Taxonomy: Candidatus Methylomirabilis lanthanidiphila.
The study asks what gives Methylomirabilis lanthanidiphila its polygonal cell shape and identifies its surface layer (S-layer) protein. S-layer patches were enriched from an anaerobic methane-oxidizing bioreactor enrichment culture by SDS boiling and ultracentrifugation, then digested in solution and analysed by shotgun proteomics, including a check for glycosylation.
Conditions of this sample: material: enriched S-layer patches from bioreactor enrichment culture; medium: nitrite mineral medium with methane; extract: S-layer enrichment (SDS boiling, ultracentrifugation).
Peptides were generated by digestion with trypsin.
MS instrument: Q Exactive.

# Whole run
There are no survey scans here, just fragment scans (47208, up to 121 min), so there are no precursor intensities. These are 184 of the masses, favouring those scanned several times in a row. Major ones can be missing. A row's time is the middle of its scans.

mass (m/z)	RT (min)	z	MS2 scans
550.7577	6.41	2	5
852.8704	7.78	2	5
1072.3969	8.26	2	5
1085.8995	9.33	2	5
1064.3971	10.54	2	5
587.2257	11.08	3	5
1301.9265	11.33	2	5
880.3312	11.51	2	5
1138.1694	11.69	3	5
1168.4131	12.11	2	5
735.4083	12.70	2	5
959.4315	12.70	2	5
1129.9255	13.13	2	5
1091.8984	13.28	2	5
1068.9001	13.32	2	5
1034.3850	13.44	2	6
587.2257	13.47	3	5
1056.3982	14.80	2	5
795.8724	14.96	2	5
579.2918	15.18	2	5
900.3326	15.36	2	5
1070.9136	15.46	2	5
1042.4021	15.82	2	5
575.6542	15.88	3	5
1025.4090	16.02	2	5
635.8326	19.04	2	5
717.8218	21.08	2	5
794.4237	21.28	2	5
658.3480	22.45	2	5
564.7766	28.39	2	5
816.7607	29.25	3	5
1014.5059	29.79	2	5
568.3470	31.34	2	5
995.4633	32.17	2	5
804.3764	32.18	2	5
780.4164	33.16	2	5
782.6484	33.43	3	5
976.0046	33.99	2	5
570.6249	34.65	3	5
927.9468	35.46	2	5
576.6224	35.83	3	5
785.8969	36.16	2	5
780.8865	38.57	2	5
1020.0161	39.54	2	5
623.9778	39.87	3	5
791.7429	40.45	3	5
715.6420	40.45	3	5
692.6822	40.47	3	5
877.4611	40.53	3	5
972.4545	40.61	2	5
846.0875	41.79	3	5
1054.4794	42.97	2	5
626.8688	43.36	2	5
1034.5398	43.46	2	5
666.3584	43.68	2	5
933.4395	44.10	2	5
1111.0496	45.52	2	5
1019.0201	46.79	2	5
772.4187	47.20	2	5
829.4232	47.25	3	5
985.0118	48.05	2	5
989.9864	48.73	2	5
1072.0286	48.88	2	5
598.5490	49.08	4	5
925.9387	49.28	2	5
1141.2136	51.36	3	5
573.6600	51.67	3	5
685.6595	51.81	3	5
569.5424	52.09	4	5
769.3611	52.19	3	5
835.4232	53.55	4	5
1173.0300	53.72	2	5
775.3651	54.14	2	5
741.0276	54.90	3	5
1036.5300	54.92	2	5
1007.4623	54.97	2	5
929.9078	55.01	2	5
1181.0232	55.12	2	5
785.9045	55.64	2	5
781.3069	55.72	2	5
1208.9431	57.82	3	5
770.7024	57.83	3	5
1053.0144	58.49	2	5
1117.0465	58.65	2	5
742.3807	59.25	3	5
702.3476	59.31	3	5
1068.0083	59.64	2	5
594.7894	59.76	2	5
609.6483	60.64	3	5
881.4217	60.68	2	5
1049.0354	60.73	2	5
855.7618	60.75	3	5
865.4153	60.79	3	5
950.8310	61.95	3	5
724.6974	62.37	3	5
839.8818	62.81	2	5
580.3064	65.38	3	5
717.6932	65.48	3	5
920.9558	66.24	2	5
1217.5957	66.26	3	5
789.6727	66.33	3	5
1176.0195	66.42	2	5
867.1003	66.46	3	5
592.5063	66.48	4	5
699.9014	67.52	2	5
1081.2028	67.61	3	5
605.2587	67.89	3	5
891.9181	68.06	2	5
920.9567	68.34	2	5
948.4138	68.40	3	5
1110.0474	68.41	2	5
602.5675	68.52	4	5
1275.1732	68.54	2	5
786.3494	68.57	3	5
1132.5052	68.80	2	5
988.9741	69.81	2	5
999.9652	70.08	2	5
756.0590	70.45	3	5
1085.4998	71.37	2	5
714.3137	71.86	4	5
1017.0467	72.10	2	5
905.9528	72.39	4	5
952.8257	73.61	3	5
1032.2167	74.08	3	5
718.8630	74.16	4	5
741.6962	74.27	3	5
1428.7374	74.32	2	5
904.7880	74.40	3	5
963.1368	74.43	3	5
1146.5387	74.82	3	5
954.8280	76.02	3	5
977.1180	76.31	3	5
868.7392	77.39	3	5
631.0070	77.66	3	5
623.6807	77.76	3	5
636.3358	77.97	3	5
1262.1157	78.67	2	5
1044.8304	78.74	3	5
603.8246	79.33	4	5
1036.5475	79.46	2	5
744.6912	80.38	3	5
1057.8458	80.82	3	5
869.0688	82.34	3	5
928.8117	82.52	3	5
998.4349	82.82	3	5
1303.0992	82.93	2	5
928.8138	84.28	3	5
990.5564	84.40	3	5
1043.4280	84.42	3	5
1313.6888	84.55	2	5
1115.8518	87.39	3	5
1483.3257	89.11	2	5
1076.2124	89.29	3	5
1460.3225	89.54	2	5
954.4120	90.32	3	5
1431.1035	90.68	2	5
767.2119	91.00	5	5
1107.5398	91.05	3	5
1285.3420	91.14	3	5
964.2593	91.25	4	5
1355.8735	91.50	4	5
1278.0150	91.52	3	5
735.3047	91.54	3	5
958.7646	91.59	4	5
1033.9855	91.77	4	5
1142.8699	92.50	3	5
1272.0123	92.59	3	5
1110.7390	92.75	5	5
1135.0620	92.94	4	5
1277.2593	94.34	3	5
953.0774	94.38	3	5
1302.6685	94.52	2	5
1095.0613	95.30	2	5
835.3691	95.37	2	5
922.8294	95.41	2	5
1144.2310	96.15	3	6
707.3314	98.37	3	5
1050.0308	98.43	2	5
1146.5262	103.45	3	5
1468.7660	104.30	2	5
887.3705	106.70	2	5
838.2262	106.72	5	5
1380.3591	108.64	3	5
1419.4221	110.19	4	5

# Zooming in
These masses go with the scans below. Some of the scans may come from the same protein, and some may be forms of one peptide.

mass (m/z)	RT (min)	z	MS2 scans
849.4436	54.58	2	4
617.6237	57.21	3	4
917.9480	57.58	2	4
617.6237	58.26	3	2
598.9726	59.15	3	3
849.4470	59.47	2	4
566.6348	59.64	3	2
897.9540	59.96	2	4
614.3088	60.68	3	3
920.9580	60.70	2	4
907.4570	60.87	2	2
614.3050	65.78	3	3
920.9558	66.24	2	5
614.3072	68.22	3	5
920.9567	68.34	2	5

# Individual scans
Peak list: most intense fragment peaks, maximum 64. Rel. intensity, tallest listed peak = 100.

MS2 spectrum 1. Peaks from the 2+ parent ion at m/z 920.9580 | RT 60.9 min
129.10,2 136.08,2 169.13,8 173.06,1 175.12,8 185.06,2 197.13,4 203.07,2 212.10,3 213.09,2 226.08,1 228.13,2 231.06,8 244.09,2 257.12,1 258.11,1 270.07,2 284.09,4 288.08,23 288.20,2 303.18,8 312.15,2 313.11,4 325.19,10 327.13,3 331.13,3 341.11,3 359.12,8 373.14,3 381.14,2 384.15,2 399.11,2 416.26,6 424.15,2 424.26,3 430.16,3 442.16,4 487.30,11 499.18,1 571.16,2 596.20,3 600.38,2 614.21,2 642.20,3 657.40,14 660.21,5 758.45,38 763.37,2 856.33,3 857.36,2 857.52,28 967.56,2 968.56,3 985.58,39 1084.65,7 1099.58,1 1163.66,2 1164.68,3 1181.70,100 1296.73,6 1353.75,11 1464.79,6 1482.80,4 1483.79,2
Fragment annotation: 175.12 = y1, 303.18 = y3, 416.26 = y4, 487.30 = y5, 600.38 = y6, 657.40 = y7, 758.45 = y8, 857.52 = y9, 985.58 = y10, 1084.65 = y11, 1181.70 = y12, 1296.73 = y13, 1353.75 = y14, 1482.80 = y15, 231.06 = b2, 288.08 = b3, 359.12 = b4, 660.21 = b7, 856.33 = b9, 967.56 = y10-H2O, 968.56 = y10-NH3, 1164.68 = y12-NH3, 1464.79 = y15-H2O, 270.07 = b3-H2O, 341.11 = b4-H2O, 642.20 = b7-H2O, 203.07 = a2, 331.13 = a4, 169.13 = internal-PV-CO, 173.06 = internal-DG, 197.13 = internal-PV, 213.09 = internal-DP, 228.13 = internal-VQ, 244.09 = internal-DGA, 258.11 = internal-GAT(fo), 312.15 = internal-DPV, 325.19 = internal-PVQ, 373.14 = internal-DGAT(fo), 424.26 = internal-PVQV
Match: DDGAT(fo)GDPVQVTGLALGAR
Confidence in the match: 90%
Next best: n/a
From: IPTL-CTERM protein sorting domain-containing protein (MELA_00855, A0A564ZIL9)

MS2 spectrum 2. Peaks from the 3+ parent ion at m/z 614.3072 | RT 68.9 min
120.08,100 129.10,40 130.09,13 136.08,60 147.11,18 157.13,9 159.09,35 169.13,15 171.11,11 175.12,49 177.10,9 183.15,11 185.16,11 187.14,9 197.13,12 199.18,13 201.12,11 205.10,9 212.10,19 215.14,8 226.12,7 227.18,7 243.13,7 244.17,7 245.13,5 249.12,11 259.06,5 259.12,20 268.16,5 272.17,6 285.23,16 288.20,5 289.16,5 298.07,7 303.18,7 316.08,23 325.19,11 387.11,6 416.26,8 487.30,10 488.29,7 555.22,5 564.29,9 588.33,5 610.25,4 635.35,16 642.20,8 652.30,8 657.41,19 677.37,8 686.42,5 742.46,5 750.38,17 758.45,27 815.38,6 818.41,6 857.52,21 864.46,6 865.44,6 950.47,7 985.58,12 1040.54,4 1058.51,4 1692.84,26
Same neutral mass as scan 1, at another charge, but 8 min later. A modification may sit on another residue here, which would move the fragments between the two sites. Recurring here: scan 1's y1, y3, y4, y5, y7, y8, y9 and y10.
Fragment annotation: 175.12 = y1, 303.18 = y3, 416.26 = y4, 487.30 = y5, 657.41 = y7, 758.45 = y8, 857.52 = y9, 985.58 = y10, 677.37 = y14(2+), 259.06 = b2, 316.08 = b3, 387.11 = b4, 298.07 = b3-H2O, 642.20 = b7-H2O, 325.19 = internal-PVQ
Match: (fo)-DDGATGDPVQVTGLALGAR
Confidence in the match: 85%
Next best: n/a
From: IPTL-CTERM protein sorting domain-containing protein (MELA_00855, A0A564ZIL9)

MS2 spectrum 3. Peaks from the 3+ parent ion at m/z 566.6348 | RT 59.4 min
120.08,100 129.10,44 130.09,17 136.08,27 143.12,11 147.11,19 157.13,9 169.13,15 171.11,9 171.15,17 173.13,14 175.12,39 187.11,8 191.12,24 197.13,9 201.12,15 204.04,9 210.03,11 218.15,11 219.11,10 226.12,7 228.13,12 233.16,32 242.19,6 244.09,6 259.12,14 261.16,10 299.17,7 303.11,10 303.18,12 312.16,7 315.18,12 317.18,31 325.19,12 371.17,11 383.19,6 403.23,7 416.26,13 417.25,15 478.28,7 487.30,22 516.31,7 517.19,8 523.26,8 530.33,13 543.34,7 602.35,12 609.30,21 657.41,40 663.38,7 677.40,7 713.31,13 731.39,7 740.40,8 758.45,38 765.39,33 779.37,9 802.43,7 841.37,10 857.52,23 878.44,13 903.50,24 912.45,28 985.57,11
Against scan 2, the neutral mass is about 143.02 Da lighter. Shared peaks include scan 2's y1, y3, y4, y5, y7, y8, y9 and y10. Moved by the same mass: scan 2's b4 to 244.09 (b3 here).
Fragment annotation: 175.12 = y1, 303.18 = y3, 416.26 = y4, 487.30 = y5, 657.41 = y7, 758.45 = y8, 857.52 = y9, 985.57 = y10, 244.09 = b3, 517.19 = b6, 713.31 = b8, 841.37 = b9, 312.16 = internal-DPV, 325.19 = internal-PVQ
Match: DGATGDPVQVTGLALGAR
Confidence in the match: 99%
Next best: n/a
From: IPTL-CTERM protein sorting domain-containing protein (MELA_00855, A0A564ZIL9)

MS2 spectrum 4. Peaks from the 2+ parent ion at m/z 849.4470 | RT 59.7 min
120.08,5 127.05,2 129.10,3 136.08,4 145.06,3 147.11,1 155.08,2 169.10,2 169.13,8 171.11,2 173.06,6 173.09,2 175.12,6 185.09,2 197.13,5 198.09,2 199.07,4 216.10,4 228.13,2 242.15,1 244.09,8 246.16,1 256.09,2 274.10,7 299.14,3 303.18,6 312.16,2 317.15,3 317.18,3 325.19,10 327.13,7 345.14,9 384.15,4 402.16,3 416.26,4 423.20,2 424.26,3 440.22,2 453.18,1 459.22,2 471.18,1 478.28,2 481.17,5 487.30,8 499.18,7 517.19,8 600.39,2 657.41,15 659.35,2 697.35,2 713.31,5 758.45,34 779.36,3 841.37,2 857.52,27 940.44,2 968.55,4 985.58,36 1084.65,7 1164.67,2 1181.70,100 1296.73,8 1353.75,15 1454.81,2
Same neutral mass as scan 3, at another charge and at about the same time. The peaks in common include scan 3's y1, y3, y4, y5, y7, y8, y9 and y10.
Fragment annotation: 175.12 = y1, 246.16 = y2, 303.18 = y3, 416.26 = y4, 487.30 = y5, 600.39 = y6, 657.41 = y7, 758.45 = y8, 857.52 = y9, 985.58 = y10, 1084.65 = y11, 1181.70 = y12, 1296.73 = y13, 1353.75 = y14, 1454.81 = y15, 173.06 = b2, 244.09 = b3, 345.14 = b4, 402.16 = b5, 517.19 = b6, 713.31 = b8, 841.37 = b9, 940.44 = b10, 968.55 = y10-NH3, 1164.67 = y12-NH3, 327.13 = b4-H2O, 384.15 = b5-H2O, 499.18 = b6-H2O, 145.06 = a2, 216.10 = a3, 317.15 = a4, 155.08 = internal-AT-H2O, 169.13 = internal-PV-CO, 171.11 = internal-GL, 173.09 = internal-AT, 197.13 = internal-PV, 228.13 = internal-VQ, 242.15 = internal-GLA, 256.09 = internal-TGD-H2O, 274.10 = internal-TGD, 312.16 = internal-DPV, 325.19 = internal-PVQ, 424.26 = internal-PVQV, 440.22 = internal-DPVQ
Match: DGATGDPVQVTGLALGAR
Confidence in the match: 99%
Next best: n/a
From: IPTL-CTERM protein sorting domain-containing protein (MELA_00855, A0A564ZIL9)

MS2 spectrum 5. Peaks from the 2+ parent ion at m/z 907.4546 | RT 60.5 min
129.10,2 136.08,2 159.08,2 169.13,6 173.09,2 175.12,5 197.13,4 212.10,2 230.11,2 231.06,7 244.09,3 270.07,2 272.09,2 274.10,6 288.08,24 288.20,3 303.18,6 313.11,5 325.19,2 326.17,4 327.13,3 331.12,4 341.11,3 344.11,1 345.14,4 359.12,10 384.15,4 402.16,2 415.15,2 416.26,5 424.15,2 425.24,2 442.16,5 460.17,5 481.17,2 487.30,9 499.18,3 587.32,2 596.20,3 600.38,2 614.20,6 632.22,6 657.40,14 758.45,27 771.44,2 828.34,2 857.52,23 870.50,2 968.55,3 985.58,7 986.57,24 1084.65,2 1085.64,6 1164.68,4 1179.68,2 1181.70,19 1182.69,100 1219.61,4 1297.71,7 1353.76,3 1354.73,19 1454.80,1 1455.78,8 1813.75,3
Against scan 2, this peptide measures about 27.01 Da lighter. The peaks in common include scan 2's y1, y3, y4, y5, y7, y8 and y9.
Fragment annotation: 175.12 = y1, 303.18 = y3, 416.26 = y4, 487.30 = y5, 600.38 = y6, 657.40 = y7, 758.45 = y8, 857.52 = y9, 986.57 = y10, 1085.64 = y11, 1182.69 = y12, 1297.71 = y13, 1354.73 = y14, 1455.78 = y15, 231.06 = b2, 288.08 = b3, 359.12 = b4, 460.17 = b5, 632.22 = b7, 828.34 = b9, 968.55 = y10-H2O, 1164.68 = y12-H2O, 270.07 = b3-H2O, 341.11 = b4-H2O, 442.16 = b5-H2O, 499.18 = b6-H2O, 614.20 = b7-H2O, 331.12 = a4, 159.08 = internal-TG, 169.13 = internal-PV-CO, 173.09 = internal-AT, 197.13 = internal-PV, 212.10 = internal-GAT-H2O, 230.11 = internal-GAT, 244.09 = internal-DGA, 274.10 = internal-TGD, 326.17 = internal-PVQ(deam), 345.14 = internal-DGAT, 425.24 = internal-PVQ(deam)V
Match: DDGATGDPVQ(deam)VTGLALGAR
Confidence in the match: 98%
Next best: n/a
From: IPTL-CTERM protein sorting domain-containing protein (MELA_00855, A0A564ZIL9)

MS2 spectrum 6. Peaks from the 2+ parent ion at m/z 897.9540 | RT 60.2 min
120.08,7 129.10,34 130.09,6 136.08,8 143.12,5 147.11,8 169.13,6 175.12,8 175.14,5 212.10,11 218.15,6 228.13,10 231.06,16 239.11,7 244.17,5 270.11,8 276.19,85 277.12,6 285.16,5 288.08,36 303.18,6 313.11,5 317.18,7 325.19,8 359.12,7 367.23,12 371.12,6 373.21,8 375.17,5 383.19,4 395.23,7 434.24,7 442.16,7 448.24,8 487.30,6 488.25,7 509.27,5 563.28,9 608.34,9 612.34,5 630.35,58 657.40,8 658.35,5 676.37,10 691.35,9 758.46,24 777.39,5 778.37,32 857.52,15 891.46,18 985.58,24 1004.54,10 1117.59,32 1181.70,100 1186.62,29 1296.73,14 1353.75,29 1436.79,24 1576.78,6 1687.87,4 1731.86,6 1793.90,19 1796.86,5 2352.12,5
Compared with scan 5, this peptide measures about 19.00 Da lighter. The peaks in common include that scan's b3, b4, y1, y3, y5, y7, y8 and y9. Moved by the same mass: that scan's y15 to 1436.79.
Fragment annotation: 175.12 = y1, 303.18 = y3, 487.30 = y5, 657.40 = y7, 758.46 = y8, 857.52 = y9, 985.58 = y10, 1181.70 = y12, 1296.73 = y13, 1353.75 = y14, 1436.79 = y15, 231.06 = b2, 288.08 = b3, 359.12 = b4, 442.16 = b5, 212.10 = internal-GAT(-h2o), 270.11 = internal-GDP, 325.19 = internal-PVQ
Match: DDGAT(-h2o)GDPVQVTGLALGAR
Confidence in the match: 90%
Next best: n/a
From: IPTL-CTERM protein sorting domain-containing protein (MELA_00855, A0A564ZIL9)

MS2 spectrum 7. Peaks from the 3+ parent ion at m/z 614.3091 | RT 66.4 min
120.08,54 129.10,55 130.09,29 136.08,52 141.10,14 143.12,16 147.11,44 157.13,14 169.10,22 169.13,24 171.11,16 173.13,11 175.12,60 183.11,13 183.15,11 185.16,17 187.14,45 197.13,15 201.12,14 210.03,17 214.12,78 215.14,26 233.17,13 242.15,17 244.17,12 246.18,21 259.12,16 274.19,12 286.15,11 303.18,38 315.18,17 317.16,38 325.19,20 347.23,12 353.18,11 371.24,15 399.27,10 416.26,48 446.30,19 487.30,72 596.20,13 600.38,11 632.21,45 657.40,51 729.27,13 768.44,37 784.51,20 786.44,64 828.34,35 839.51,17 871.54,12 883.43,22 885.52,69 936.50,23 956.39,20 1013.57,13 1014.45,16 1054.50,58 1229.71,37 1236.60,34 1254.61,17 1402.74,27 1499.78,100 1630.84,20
The same neutral mass as scan 1, at another charge, but 5 min later. A modification may sit on another residue here, which would move the fragments between the two sites. Recurring here: that scan's y1, y3, y4, y5, y6 and y7.
Fragment annotation: 175.12 = y1, 303.18 = y3, 416.26 = y4, 487.30 = y5, 600.38 = y6, 657.40 = y7, 786.44 = y8, 885.52 = y9, 1013.57 = y10, 632.21 = b7, 729.27 = b8, 828.34 = b9, 956.39 = b10, 286.15 = y3-NH3, 768.44 = y8-H2O, 242.15 = internal-GLA, 325.19 = internal-PVQ
Match: DDGATGDPVQVT(fo)GLALGAR
Confidence in the match: 90%
Next best: n/a
From: IPTL-CTERM protein sorting domain-containing protein (MELA_00855, A0A564ZIL9)

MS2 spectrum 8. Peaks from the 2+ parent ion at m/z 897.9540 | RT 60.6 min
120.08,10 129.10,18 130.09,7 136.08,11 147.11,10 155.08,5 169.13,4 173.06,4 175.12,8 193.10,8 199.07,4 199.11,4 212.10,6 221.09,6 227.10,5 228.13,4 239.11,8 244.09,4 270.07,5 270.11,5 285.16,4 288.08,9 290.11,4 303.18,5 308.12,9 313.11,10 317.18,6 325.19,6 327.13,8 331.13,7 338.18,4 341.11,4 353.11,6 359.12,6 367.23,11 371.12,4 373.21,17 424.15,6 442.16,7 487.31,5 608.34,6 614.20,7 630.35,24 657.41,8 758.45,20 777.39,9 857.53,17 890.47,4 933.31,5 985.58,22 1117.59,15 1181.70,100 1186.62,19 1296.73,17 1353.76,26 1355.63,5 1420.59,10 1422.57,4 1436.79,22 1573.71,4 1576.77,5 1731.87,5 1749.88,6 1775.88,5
Same precursor as scan 6 and at about the same time. Shared peaks include scan 6's y7, y8, y9, y10, y12, y13, y14 and y15.
Fragment annotation: 175.12 = y1, 303.18 = y3, 657.41 = y7, 758.45 = y8, 857.53 = y9, 985.58 = y10, 1181.70 = y12, 1296.73 = y13, 1353.76 = y14, 1436.79 = y15, 288.08 = b3, 359.12 = b4, 442.16 = b5, 614.20 = b7, 270.07 = b3-H2O, 341.11 = b4-H2O, 424.15 = b5-H2O, 331.13 = a4, 155.08 = internal-AT(-h2o), 173.06 = internal-DG, 212.10 = internal-GAT(-h2o), 228.13 = internal-VQ, 244.09 = internal-DGA, 270.11 = internal-GDP, 325.19 = internal-PVQ, 327.13 = internal-DGAT(-h2o)
Match: DDGAT(-h2o)GDPVQVTGLALGAR
Confidence in the match: 90%
Next best: n/a
From: IPTL-CTERM protein sorting domain-containing protein (MELA_00855, A0A564ZIL9)

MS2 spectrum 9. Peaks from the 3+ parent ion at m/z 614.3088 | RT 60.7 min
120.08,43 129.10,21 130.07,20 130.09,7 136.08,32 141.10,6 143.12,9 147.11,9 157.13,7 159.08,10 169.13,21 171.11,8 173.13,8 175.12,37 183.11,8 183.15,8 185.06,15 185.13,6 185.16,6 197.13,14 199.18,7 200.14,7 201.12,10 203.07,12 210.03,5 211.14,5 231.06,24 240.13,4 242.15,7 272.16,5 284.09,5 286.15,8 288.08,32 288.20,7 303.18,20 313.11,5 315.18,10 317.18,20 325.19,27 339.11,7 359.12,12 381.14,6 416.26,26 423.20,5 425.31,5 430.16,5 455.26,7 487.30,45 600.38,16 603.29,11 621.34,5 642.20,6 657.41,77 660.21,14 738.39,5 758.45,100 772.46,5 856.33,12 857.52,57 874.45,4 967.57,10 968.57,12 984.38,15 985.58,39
The same precursor as scan 7, but 6 min earlier. A modification may sit on another residue here, which would move the fragments between the two sites. Recurring here: scan 7's y1, y3, y4, y5, y6 and y7.
Fragment annotation: 175.12 = y1, 303.18 = y3, 416.26 = y4, 487.30 = y5, 600.38 = y6, 657.41 = y7, 758.45 = y8, 857.52 = y9, 985.58 = y10, 231.06 = b2, 288.08 = b3, 359.12 = b4, 660.21 = b7, 856.33 = b9, 984.38 = b10, 286.15 = y3-NH3, 967.57 = y10-H2O, 642.20 = b7-H2O, 203.07 = a2, 143.12 = internal-GL-CO, 157.13 = internal-LA-CO, 159.08 = internal-TG, 169.13 = internal-PV-CO, 171.11 = internal-GL, 173.13 = internal-VT-CO, 183.11 = internal-VT-H2O, 185.13 = internal-LA, 197.13 = internal-PV, 201.12 = internal-VT, 242.15 = internal-GLA, 272.16 = internal-TGL, 325.19 = internal-PVQ, 968.57 = y10-H2O M+1
Match: DDGAT(fo)GDPVQVTGLALGAR
Confidence in the match: 85%
Next best: n/a
From: IPTL-CTERM protein sorting domain-containing protein (MELA_00855, A0A564ZIL9)

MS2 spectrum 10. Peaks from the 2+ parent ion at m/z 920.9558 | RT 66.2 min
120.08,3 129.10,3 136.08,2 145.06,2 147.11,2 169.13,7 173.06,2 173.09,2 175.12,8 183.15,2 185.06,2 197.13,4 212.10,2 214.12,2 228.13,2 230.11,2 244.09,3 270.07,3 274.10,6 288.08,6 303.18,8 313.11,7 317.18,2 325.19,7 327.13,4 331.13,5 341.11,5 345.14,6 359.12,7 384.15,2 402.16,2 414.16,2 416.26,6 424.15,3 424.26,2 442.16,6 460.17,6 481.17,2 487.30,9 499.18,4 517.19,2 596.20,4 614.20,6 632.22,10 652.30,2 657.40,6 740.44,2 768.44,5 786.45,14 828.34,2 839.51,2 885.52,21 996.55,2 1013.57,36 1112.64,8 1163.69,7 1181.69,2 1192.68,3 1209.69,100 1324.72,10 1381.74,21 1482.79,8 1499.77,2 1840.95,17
Same neutral mass as scan 2, in a different charge state, but 3 min earlier. A modification may sit on another residue here, which would move the fragments between the two sites. Recurring here: scan 2's y1, y3, y4, y5 and y7.
Fragment annotation: 175.12 = y1, 303.18 = y3, 416.26 = y4, 487.30 = y5, 657.40 = y7, 786.45 = y8, 885.52 = y9, 1013.57 = y10, 1112.64 = y11, 1209.69 = y12, 1324.72 = y13, 1381.74 = y14, 1482.79 = y15, 288.08 = b3, 359.12 = b4, 460.17 = b5, 517.19 = b6, 632.22 = b7, 828.34 = b9, 768.44 = y8-H2O, 996.55 = y10-NH3, 1192.68 = y12-NH3, 270.07 = b3-H2O, 341.11 = b4-H2O, 442.16 = b5-H2O, 499.18 = b6-H2O, 614.20 = b7-H2O, 331.13 = a4, 145.06 = internal-DG-CO, 169.13 = internal-PV-CO, 173.06 = internal-DG, 173.09 = internal-AT, 197.13 = internal-PV, 212.10 = internal-GAT-H2O, 228.13 = internal-VQ, 230.11 = internal-GAT, 244.09 = internal-DGA, 274.10 = internal-TGD, 325.19 = internal-PVQ, 345.14 = internal-DGAT, 424.26 = internal-PVQV
Match: DDGATGDPVQVT(fo)GLALGAR
Confidence in the match: 90%
Next best: n/a
From: IPTL-CTERM protein sorting domain-containing protein (MELA_00855, A0A564ZIL9)

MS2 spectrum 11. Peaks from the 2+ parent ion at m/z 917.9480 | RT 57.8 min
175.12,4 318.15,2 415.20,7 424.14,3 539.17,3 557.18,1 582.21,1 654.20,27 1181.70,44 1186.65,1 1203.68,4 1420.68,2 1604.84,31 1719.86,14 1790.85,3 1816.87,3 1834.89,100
Fragment annotation: 175.12 = y1, 1181.70 = y12, 1604.84 = y17, 1719.86 = y18, 654.20 = b7, 1834.89 = parent
Match: DDGATGDPVQVTGLALGAR with a sodium ion in place of a proton (+21.982 Da); the site is not settled
Confidence in the match: 40%
Next best: n/a
From: IPTL-CTERM protein sorting domain-containing protein (MELA_00855, A0A564ZIL9), if the peptide is right

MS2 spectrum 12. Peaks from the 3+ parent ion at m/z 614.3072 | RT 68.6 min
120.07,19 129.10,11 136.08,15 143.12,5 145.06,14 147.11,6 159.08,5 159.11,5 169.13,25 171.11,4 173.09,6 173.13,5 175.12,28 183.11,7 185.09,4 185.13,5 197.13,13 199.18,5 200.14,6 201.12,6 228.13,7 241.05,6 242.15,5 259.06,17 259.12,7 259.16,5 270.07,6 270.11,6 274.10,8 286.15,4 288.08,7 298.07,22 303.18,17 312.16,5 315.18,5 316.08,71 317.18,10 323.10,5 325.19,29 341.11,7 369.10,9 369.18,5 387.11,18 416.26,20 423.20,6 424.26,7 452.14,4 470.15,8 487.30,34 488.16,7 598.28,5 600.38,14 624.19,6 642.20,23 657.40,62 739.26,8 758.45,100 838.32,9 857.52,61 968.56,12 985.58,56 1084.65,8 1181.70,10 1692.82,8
Same precursor as scan 2 and at about the same time. Recurring here: that scan's y1, y3, y4, y5, y7, y8, y9 and y10.
Fragment annotation: 175.12 = y1, 303.18 = y3, 416.26 = y4, 487.30 = y5, 600.38 = y6, 657.40 = y7, 758.45 = y8, 857.52 = y9, 985.58 = y10, 1084.65 = y11, 1181.70 = y12, 259.06 = b2, 316.08 = b3, 387.11 = b4, 488.16 = b5, 286.15 = y3-NH3, 968.56 = y10-NH3, 241.05 = b2-H2O, 298.07 = b3-H2O, 369.10 = b4-H2O, 470.15 = b5-H2O, 642.20 = b7-H2O, 739.26 = b8-H2O, 838.32 = b9-H2O, 288.08 = a3, 143.12 = internal-GL-CO, 159.08 = internal-TG, 169.13 = internal-PV-CO, 171.11 = internal-GL, 173.09 = internal-AT, 173.13 = internal-VT-CO, 183.11 = internal-VT-H2O, 185.13 = internal-LA, 197.13 = internal-PV, 200.14 = internal-VQ-CO, 201.12 = internal-VT, 228.13 = internal-VQ, 242.15 = internal-GLA, 270.11 = internal-GDP, 274.10 = internal-TGD, 312.16 = internal-DPV, 325.19 = internal-PVQ, 369.18 = internal-GDPV, 424.26 = internal-PVQV
Match: (fo)-DDGATGDPVQVTGLALGAR
Confidence in the match: 85%
Next best: n/a
From: IPTL-CTERM protein sorting domain-containing protein (MELA_00855, A0A564ZIL9)

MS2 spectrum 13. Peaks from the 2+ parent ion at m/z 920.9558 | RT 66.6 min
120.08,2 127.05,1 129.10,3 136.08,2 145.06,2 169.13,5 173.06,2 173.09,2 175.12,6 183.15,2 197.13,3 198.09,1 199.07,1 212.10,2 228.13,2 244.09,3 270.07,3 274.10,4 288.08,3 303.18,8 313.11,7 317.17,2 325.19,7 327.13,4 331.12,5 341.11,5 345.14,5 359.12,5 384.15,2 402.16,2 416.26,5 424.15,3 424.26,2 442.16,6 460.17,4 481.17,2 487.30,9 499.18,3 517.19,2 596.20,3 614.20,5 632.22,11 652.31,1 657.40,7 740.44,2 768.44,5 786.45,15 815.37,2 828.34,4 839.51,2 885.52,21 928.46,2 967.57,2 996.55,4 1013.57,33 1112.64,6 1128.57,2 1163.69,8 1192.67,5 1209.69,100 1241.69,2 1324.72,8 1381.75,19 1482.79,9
The same precursor as scan 10 and at about the same time. Recurring here: that scan's y8, y9, y10, y11, y12, y13, y14 and y15.
Fragment annotation: 175.12 = y1, 303.18 = y3, 416.26 = y4, 487.30 = y5, 657.40 = y7, 786.45 = y8, 885.52 = y9, 1013.57 = y10, 1112.64 = y11, 1209.69 = y12, 1324.72 = y13, 1381.75 = y14, 1482.79 = y15, 288.08 = b3, 359.12 = b4, 460.17 = b5, 517.19 = b6, 632.22 = b7, 828.34 = b9, 768.44 = y8-H2O, 996.55 = y10-NH3, 1192.67 = y12-NH3, 270.07 = b3-H2O, 341.11 = b4-H2O, 442.16 = b5-H2O, 499.18 = b6-H2O, 614.20 = b7-H2O, 331.12 = a4, 145.06 = internal-DG-CO, 169.13 = internal-PV-CO, 173.06 = internal-DG, 173.09 = internal-AT, 197.13 = internal-PV, 228.13 = internal-VQ, 244.09 = internal-DGA, 274.10 = internal-TGD, 325.19 = internal-PVQ, 345.14 = internal-DGAT, 424.26 = internal-PVQV
Match: DDGATGDPVQVT(fo)GLALGAR
Confidence in the match: 90%
Next best: n/a
From: IPTL-CTERM protein sorting domain-containing protein (MELA_00855, A0A564ZIL9)

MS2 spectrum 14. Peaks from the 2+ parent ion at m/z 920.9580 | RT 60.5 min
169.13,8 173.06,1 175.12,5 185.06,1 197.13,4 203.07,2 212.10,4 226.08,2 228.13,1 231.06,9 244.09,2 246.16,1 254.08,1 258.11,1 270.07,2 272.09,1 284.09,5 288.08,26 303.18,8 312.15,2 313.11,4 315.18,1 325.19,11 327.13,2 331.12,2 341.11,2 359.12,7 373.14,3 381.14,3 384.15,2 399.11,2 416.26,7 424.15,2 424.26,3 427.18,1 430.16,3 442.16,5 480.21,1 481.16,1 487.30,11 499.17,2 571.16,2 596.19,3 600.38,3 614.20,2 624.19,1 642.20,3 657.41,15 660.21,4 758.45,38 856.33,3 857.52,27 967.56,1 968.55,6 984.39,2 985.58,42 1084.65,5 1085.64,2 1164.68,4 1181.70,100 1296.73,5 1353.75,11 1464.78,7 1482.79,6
Same precursor as scan 1 and at about the same time. Recurring here: that scan's y8, y9, y10, y11, y12, y13, y14 and y15.
Fragment annotation: 175.12 = y1, 246.16 = y2, 303.18 = y3, 416.26 = y4, 487.30 = y5, 600.38 = y6, 657.41 = y7, 758.45 = y8, 857.52 = y9, 985.58 = y10, 1084.65 = y11, 1181.70 = y12, 1296.73 = y13, 1353.75 = y14, 1482.79 = y15, 231.06 = b2, 288.08 = b3, 359.12 = b4, 660.21 = b7, 856.33 = b9, 984.39 = b10, 967.56 = y10-H2O, 968.55 = y10-NH3, 1164.68 = y12-NH3, 1464.78 = y15-H2O, 270.07 = b3-H2O, 341.11 = b4-H2O, 642.20 = b7-H2O, 203.07 = a2, 331.12 = a4, 169.13 = internal-PV-CO, 173.06 = internal-DG, 197.13 = internal-PV, 228.13 = internal-VQ, 244.09 = internal-DGA, 258.11 = internal-GAT(fo), 312.15 = internal-DPV, 325.19 = internal-PVQ, 373.14 = internal-DGAT(fo), 424.26 = internal-PVQV
Match: DDGAT(fo)GDPVQVTGLALGAR
Confidence in the match: 90%
Next best: n/a
From: IPTL-CTERM protein sorting domain-containing protein (MELA_00855, A0A564ZIL9)

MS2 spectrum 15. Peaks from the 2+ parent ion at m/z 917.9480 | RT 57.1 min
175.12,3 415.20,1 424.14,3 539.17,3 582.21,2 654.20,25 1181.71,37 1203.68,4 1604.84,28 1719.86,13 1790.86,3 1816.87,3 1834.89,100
Fragment annotation: 175.12 = y1, 1181.71 = y12, 1604.84 = y17, 1719.86 = y18, 654.20 = b7, 1834.89 = parent
Match: DDGATGDPVQVTGLALGAR + a sodium ion in place of a proton (+21.982 Da) (site open)
Confidence in the match: 40%
Next best: n/a
From: IPTL-CTERM protein sorting domain-containing protein (MELA_00855, A0A564ZIL9), if the peptide is right

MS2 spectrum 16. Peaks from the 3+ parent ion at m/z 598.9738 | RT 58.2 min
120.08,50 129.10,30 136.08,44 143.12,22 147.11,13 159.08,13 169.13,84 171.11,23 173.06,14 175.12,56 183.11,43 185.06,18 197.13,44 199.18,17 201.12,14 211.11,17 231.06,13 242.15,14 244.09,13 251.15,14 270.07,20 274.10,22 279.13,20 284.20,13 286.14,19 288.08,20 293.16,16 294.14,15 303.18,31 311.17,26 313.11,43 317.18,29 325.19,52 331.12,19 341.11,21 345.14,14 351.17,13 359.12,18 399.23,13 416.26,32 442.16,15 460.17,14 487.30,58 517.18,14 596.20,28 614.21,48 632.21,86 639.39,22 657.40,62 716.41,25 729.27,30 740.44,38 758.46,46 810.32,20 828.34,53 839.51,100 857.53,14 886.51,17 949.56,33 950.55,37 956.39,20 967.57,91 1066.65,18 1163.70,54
Same neutral mass as scan 6, in a different charge state, but 2 min earlier. A modification may sit on another residue here, which would move the fragments between the two sites. Shared peaks include scan 6's b2, b3, b4, y1, y3, y5 and y7.
Fragment annotation: 175.12 = y1, 303.18 = y3, 416.26 = y4, 487.30 = y5, 657.40 = y7, 740.44 = y8, 839.51 = y9, 967.57 = y10, 1066.65 = y11, 1163.70 = y12, 231.06 = b2, 288.08 = b3, 359.12 = b4, 460.17 = b5, 517.18 = b6, 632.21 = b7, 729.27 = b8, 828.34 = b9, 956.39 = b10, 399.23 = y4-NH3, 949.56 = y10-H2O, 950.55 = y10-NH3, 270.07 = b3-H2O, 341.11 = b4-H2O, 442.16 = b5-H2O, 614.21 = b7-H2O, 810.32 = b9-H2O, 331.12 = a4, 143.12 = internal-GL-CO, 159.08 = internal-TG, 169.13 = internal-PV-CO, 171.11 = internal-GL, 173.06 = internal-DG, 183.11 = internal-VT(-h2o), 197.13 = internal-PV, 242.15 = internal-GLA, 244.09 = internal-DGA, 274.10 = internal-TGD, 293.16 = internal-QVT(-h2o)-H2O, 311.17 = internal-QVT(-h2o), 325.19 = internal-PVQ, 345.14 = internal-DGAT
Match: DDGATGDPVQVT(-h2o)GLALGAR
Confidence in the match: 85%
Next best: n/a
From: IPTL-CTERM protein sorting domain-containing protein (MELA_00855, A0A564ZIL9)

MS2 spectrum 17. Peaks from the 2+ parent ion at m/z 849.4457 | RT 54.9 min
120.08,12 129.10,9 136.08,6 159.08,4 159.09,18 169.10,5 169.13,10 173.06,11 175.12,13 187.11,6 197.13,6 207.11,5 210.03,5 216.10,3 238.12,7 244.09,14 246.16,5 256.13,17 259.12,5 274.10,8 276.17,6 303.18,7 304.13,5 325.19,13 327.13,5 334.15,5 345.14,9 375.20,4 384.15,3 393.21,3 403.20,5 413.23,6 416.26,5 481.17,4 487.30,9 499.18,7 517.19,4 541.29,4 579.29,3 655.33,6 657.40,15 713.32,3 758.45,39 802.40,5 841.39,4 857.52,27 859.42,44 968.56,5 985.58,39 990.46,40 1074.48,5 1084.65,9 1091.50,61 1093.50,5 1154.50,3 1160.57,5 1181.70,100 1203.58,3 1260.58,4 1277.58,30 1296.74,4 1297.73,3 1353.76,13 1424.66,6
Same precursor as scan 4, but 5 min earlier. Recurring here: that scan's y7, y8, y9, y10, y11, y12, y13 and y14.
Fragment annotation: 175.12 = y1, 246.16 = y2, 303.18 = y3, 416.26 = y4, 487.30 = y5, 657.40 = y7, 758.45 = y8, 857.52 = y9, 985.58 = y10, 1084.65 = y11, 1181.70 = y12, 1296.74 = y13, 1353.76 = y14, 173.06 = b2, 244.09 = b3, 345.14 = b4, 517.19 = b6, 713.32 = b8, 968.56 = y10-NH3, 327.13 = b4-H2O, 384.15 = b5-H2O, 499.18 = b6-H2O, 216.10 = a3, 159.08 = internal-TG, 169.13 = internal-PV-CO, 197.13 = internal-PV, 274.10 = internal-TGD, 325.19 = internal-PVQ
Match: DGATGDPVQVTGLALGAR
Confidence in the match: 99%
Next best: n/a
From: IPTL-CTERM protein sorting domain-containing protein (MELA_00855, A0A564ZIL9)

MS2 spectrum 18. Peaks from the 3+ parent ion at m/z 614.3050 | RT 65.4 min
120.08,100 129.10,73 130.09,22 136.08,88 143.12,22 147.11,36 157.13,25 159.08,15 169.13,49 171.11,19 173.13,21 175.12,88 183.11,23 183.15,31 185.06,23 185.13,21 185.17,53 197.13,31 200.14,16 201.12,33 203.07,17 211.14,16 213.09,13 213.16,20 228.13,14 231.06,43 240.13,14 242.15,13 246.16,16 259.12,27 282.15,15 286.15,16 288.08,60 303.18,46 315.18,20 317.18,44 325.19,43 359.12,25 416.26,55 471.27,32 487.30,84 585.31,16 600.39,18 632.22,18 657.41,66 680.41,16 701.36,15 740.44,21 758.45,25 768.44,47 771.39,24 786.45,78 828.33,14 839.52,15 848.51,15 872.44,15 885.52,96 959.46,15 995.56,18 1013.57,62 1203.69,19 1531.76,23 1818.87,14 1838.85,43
Same neutral mass as scan 10, at another charge. Shared peaks include that scan's y1, y3, y4, y5, y7, y8, y9 and y10.
Fragment annotation: 175.12 = y1, 246.16 = y2, 303.18 = y3, 416.26 = y4, 487.30 = y5, 600.39 = y6, 657.41 = y7, 786.45 = y8, 885.52 = y9, 1013.57 = y10, 231.06 = b2, 288.08 = b3, 359.12 = b4, 632.22 = b7, 828.33 = b9, 286.15 = y3-NH3, 768.44 = y8-H2O, 995.56 = y10-H2O, 203.07 = a2, 143.12 = internal-GL-CO, 157.13 = internal-LA-CO, 159.08 = internal-TG, 169.13 = internal-PV-CO, 171.11 = internal-GL, 185.13 = internal-LA, 197.13 = internal-PV, 200.14 = internal-VQ-CO, 213.09 = internal-DP, 228.13 = internal-VQ, 242.15 = internal-GLA, 325.19 = internal-PVQ
Match: DDGATGDPVQVT(fo)GLALGAR
Confidence in the match: 90%
Next best: n/a
From: IPTL-CTERM protein sorting domain-containing protein (MELA_00855, A0A564ZIL9)

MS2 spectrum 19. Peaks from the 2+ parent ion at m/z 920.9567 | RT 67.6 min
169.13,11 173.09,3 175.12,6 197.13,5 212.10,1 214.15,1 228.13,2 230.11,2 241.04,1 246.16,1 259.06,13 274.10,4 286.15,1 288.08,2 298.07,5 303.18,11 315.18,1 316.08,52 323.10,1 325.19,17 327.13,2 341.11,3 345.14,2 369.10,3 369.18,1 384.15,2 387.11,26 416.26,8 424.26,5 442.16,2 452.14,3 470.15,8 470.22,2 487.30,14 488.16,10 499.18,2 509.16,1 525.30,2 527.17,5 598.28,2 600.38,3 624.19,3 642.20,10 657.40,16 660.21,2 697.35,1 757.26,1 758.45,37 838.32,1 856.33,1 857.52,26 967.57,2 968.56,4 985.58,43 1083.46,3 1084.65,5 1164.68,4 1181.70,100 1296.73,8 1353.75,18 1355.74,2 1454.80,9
Same neutral mass as scan 2, in a different charge state. The peaks in common include scan 2's y1, y3, y4, y5, y7, y8, y9 and y10.
Fragment annotation: 175.12 = y1, 246.16 = y2, 303.18 = y3, 416.26 = y4, 487.30 = y5, 600.38 = y6, 657.40 = y7, 758.45 = y8, 857.52 = y9, 985.58 = y10, 1084.65 = y11, 1181.70 = y12, 1296.73 = y13, 1353.75 = y14, 1454.80 = y15, 259.06 = b2, 316.08 = b3, 387.11 = b4, 488.16 = b5, 660.21 = b7, 757.26 = b8, 856.33 = b9, 1083.46 = b11, 286.15 = y3-NH3, 967.57 = y10-H2O, 968.56 = y10-NH3, 1164.68 = y12-NH3, 241.04 = b2-H2O, 298.07 = b3-H2O, 369.10 = b4-H2O, 470.15 = b5-H2O, 527.17 = b6-H2O, 642.20 = b7-H2O, 838.32 = b9-H2O, 288.08 = a3, 169.13 = internal-PV-CO, 173.09 = internal-AT, 197.13 = internal-PV, 212.10 = internal-GAT-H2O, 228.13 = internal-VQ, 230.11 = internal-GAT, 274.10 = internal-TGD, 325.19 = internal-PVQ, 345.14 = internal-DGAT, 369.18 = internal-GDPV, 424.26 = internal-PVQV, 525.30 = internal-PVQVT
Match: (fo)-DDGATGDPVQVTGLALGAR
Confidence in the match: 85%
Next best: n/a
From: IPTL-CTERM protein sorting domain-containing protein (MELA_00855, A0A564ZIL9)

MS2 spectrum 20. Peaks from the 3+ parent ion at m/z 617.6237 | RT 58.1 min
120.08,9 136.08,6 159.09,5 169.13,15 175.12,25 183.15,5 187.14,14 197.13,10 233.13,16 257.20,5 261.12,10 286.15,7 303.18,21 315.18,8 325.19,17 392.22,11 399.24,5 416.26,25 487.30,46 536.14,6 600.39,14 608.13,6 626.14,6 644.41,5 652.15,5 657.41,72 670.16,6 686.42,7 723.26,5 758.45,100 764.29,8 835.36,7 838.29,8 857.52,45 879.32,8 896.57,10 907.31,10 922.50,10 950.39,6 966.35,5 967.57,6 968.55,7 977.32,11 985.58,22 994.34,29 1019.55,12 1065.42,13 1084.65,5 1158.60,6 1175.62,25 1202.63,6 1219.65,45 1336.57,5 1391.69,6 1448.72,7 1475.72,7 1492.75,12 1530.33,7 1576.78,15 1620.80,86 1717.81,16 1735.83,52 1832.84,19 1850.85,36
Against scan 7, this peptide measures about 9.94 Da heavier. The peaks in common include that scan's y1, y3, y4, y5, y6 and y7.
Fragment annotation: 175.12 = y1, 303.18 = y3, 416.26 = y4, 487.30 = y5, 600.39 = y6, 657.41 = y7, 758.45 = y8, 857.52 = y9, 985.58 = y10, 1084.65 = y11, 1391.69 = y14, 1492.75 = y15, 1620.80 = y17, 1735.83 = y18, 670.16 = b7, 994.34 = b10, 286.15 = y3-NH3, 399.24 = y4-NH3, 967.57 = y10-H2O, 968.55 = y10-NH3, 1475.72 = y15-NH3, 1717.81 = y18-H2O, 652.15 = b7-H2O, 977.32 = b10-NH3, 966.35 = a10, 1850.85 = parent, 169.13 = internal-PV-CO, 197.13 = internal-PV, 325.19 = internal-PVQ
Match: DDGATGDPVQVTGLALGAR with a calcium ion in place of two protons (+37.947 Da); the site is not settled
Confidence in the match: 90%
Next best: n/a
From: IPTL-CTERM protein sorting domain-containing protein (MELA_00855, A0A564ZIL9)

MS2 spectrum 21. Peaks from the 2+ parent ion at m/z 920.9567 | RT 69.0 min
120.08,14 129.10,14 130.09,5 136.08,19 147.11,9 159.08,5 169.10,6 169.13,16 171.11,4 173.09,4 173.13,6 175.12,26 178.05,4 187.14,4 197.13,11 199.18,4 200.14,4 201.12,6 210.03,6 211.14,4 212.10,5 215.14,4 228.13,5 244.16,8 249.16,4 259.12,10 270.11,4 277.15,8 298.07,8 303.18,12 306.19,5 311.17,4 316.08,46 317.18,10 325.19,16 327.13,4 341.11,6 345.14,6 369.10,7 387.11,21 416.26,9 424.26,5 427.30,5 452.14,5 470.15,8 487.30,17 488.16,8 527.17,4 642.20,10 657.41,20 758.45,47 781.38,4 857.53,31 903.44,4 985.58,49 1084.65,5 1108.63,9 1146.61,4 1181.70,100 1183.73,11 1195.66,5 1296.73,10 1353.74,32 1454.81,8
Same precursor as scan 19. Shared peaks include that scan's y8, y9, y10, y11, y12, y13, y14 and y15.
Fragment annotation: 175.12 = y1, 303.18 = y3, 416.26 = y4, 487.30 = y5, 657.41 = y7, 758.45 = y8, 857.53 = y9, 985.58 = y10, 1084.65 = y11, 1181.70 = y12, 1296.73 = y13, 1353.74 = y14, 1454.81 = y15, 316.08 = b3, 387.11 = b4, 488.16 = b5, 298.07 = b3-H2O, 369.10 = b4-H2O, 470.15 = b5-H2O, 527.17 = b6-H2O, 642.20 = b7-H2O, 159.08 = internal-TG, 169.13 = internal-PV-CO, 171.11 = internal-GL, 173.09 = internal-AT, 173.13 = internal-VT-CO, 197.13 = internal-PV, 200.14 = internal-VQ-CO, 201.12 = internal-VT, 228.13 = internal-VQ, 270.11 = internal-GDP, 325.19 = internal-PVQ, 345.14 = internal-DGAT, 424.26 = internal-PVQV
Match: (fo)-DDGATGDPVQVTGLALGAR
Confidence in the match: 75%
Next best: n/a
From: IPTL-CTERM protein sorting domain-containing protein (MELA_00855, A0A564ZIL9), if the peptide is right

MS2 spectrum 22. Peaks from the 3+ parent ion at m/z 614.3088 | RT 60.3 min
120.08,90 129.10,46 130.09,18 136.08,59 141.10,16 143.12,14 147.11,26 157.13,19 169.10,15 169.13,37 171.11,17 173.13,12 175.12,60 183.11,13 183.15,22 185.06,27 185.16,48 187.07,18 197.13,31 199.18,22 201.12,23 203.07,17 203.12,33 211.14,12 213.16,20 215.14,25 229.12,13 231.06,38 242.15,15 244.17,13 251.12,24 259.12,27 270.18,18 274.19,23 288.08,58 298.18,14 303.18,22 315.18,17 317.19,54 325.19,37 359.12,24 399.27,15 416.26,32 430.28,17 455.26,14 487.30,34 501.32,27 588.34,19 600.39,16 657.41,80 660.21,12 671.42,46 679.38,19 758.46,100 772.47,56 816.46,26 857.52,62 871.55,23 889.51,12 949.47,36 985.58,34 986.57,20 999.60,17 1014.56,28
The same precursor as scan 9 and at about the same time. Shared peaks include that scan's y3, y4, y5, y6, y7, y8, y9 and y10.
Fragment annotation: 175.12 = y1, 303.18 = y3, 416.26 = y4, 487.30 = y5, 600.39 = y6, 657.41 = y7, 758.46 = y8, 857.52 = y9, 985.58 = y10, 231.06 = b2, 288.08 = b3, 359.12 = b4, 660.21 = b7, 203.07 = a2, 242.15 = internal-GLA, 325.19 = internal-PVQ
Match: DDGAT(fo)GDPVQVTGLALGAR
Confidence in the match: 85%
Next best: n/a
From: IPTL-CTERM protein sorting domain-containing protein (MELA_00855, A0A564ZIL9)

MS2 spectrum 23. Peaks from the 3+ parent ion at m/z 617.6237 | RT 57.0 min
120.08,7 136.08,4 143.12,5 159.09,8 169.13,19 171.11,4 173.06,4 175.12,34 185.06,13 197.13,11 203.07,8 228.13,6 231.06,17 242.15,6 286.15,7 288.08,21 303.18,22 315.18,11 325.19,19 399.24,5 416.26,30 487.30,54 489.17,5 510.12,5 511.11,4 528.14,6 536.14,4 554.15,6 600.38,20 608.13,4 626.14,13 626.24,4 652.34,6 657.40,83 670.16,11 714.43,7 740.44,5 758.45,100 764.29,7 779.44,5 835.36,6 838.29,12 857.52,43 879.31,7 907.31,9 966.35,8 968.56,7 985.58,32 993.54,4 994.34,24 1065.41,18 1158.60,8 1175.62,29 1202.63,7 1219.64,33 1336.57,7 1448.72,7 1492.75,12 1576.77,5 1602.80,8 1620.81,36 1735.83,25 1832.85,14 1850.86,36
The same precursor as scan 20. The peaks in common include scan 20's y6, y7, y8, y9, y10, y15, y17 and y18.
Fragment annotation: 175.12 = y1, 303.18 = y3, 416.26 = y4, 487.30 = y5, 600.38 = y6, 657.40 = y7, 758.45 = y8, 857.52 = y9, 985.58 = y10, 1492.75 = y15, 1620.81 = y17, 1735.83 = y18, 231.06 = b2, 288.08 = b3, 670.16 = b7, 994.34 = b10, 286.15 = y3-NH3, 399.24 = y4-NH3, 740.44 = y8-H2O, 968.56 = y10-NH3, 1602.80 = y17-H2O, 203.07 = a2, 966.35 = a10, 1850.86 = parent, 143.12 = internal-GL-CO, 169.13 = internal-PV-CO, 171.11 = internal-GL, 173.06 = internal-DG, 197.13 = internal-PV, 228.13 = internal-VQ, 242.15 = internal-GLA, 325.19 = internal-PVQ
Match: DDGATGDPVQVTGLALGAR with a calcium ion in place of two protons (+37.947 Da); the site is not settled
Confidence in the match: 90%
Next best: n/a
From: IPTL-CTERM protein sorting domain-containing protein (MELA_00855, A0A564ZIL9)

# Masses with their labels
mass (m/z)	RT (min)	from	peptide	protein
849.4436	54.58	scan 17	DGATGDPVQVTGLALGAR	IPTL-CTERM protein sorting domain-containing protein (A0A564ZIL9)
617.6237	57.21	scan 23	DDGATGDPVQVTGLALGAR with a calcium ion in place of two protons (+37.947 Da) (unlocalised)	IPTL-CTERM protein sorting domain-containing protein (A0A564ZIL9)
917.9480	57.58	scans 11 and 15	DDGATGDPVQVTGLALGAR, carrying a sodium ion in place of a proton (+21.982 Da) at an undetermined site (only a guess)	IPTL-CTERM protein sorting domain-containing protein (A0A564ZIL9), if the peptide is right
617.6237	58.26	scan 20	DDGATGDPVQVTGLALGAR with a calcium ion in place of two protons (+37.947 Da) (unlocalised)	IPTL-CTERM protein sorting domain-containing protein (A0A564ZIL9)
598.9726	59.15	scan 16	DDGATGDPVQVT(-h2o)GLALGAR	IPTL-CTERM protein sorting domain-containing protein (A0A564ZIL9)
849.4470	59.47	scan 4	DGATGDPVQVTGLALGAR	IPTL-CTERM protein sorting domain-containing protein (A0A564ZIL9)
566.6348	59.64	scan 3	DGATGDPVQVTGLALGAR	IPTL-CTERM protein sorting domain-containing protein (A0A564ZIL9)
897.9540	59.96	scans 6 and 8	DDGAT(-h2o)GDPVQVTGLALGAR	IPTL-CTERM protein sorting domain-containing protein (A0A564ZIL9)
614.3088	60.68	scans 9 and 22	DDGAT(fo)GDPVQVTGLALGAR	IPTL-CTERM protein sorting domain-containing protein (A0A564ZIL9)
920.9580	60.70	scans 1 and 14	DDGAT(fo)GDPVQVTGLALGAR	IPTL-CTERM protein sorting domain-containing protein (A0A564ZIL9)
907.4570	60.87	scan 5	DDGATGDPVQ(deam)VTGLALGAR	IPTL-CTERM protein sorting domain-containing protein (A0A564ZIL9)
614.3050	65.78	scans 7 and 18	DDGATGDPVQVT(fo)GLALGAR	IPTL-CTERM protein sorting domain-containing protein (A0A564ZIL9)
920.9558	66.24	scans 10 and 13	DDGATGDPVQVT(fo)GLALGAR	IPTL-CTERM protein sorting domain-containing protein (A0A564ZIL9)
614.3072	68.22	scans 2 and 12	(fo)-DDGATGDPVQVTGLALGAR	IPTL-CTERM protein sorting domain-containing protein (A0A564ZIL9)
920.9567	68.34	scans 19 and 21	(fo)-DDGATGDPVQVTGLALGAR	IPTL-CTERM protein sorting domain-containing protein (A0A564ZIL9)

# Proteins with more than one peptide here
- Scans 1, 2, 3, 4, 5, 6, 7, 8, 9, 10, 12, 13, 14, 16, 17, 18, 19, 20, 22 and 23: 2 peptides of IPTL-CTERM protein sorting domain-containing protein (MELA_00855, A0A564ZIL9). These scans cover residues 54-72 of its 316 residues. Scans 11, 15 and 21 may belong here too.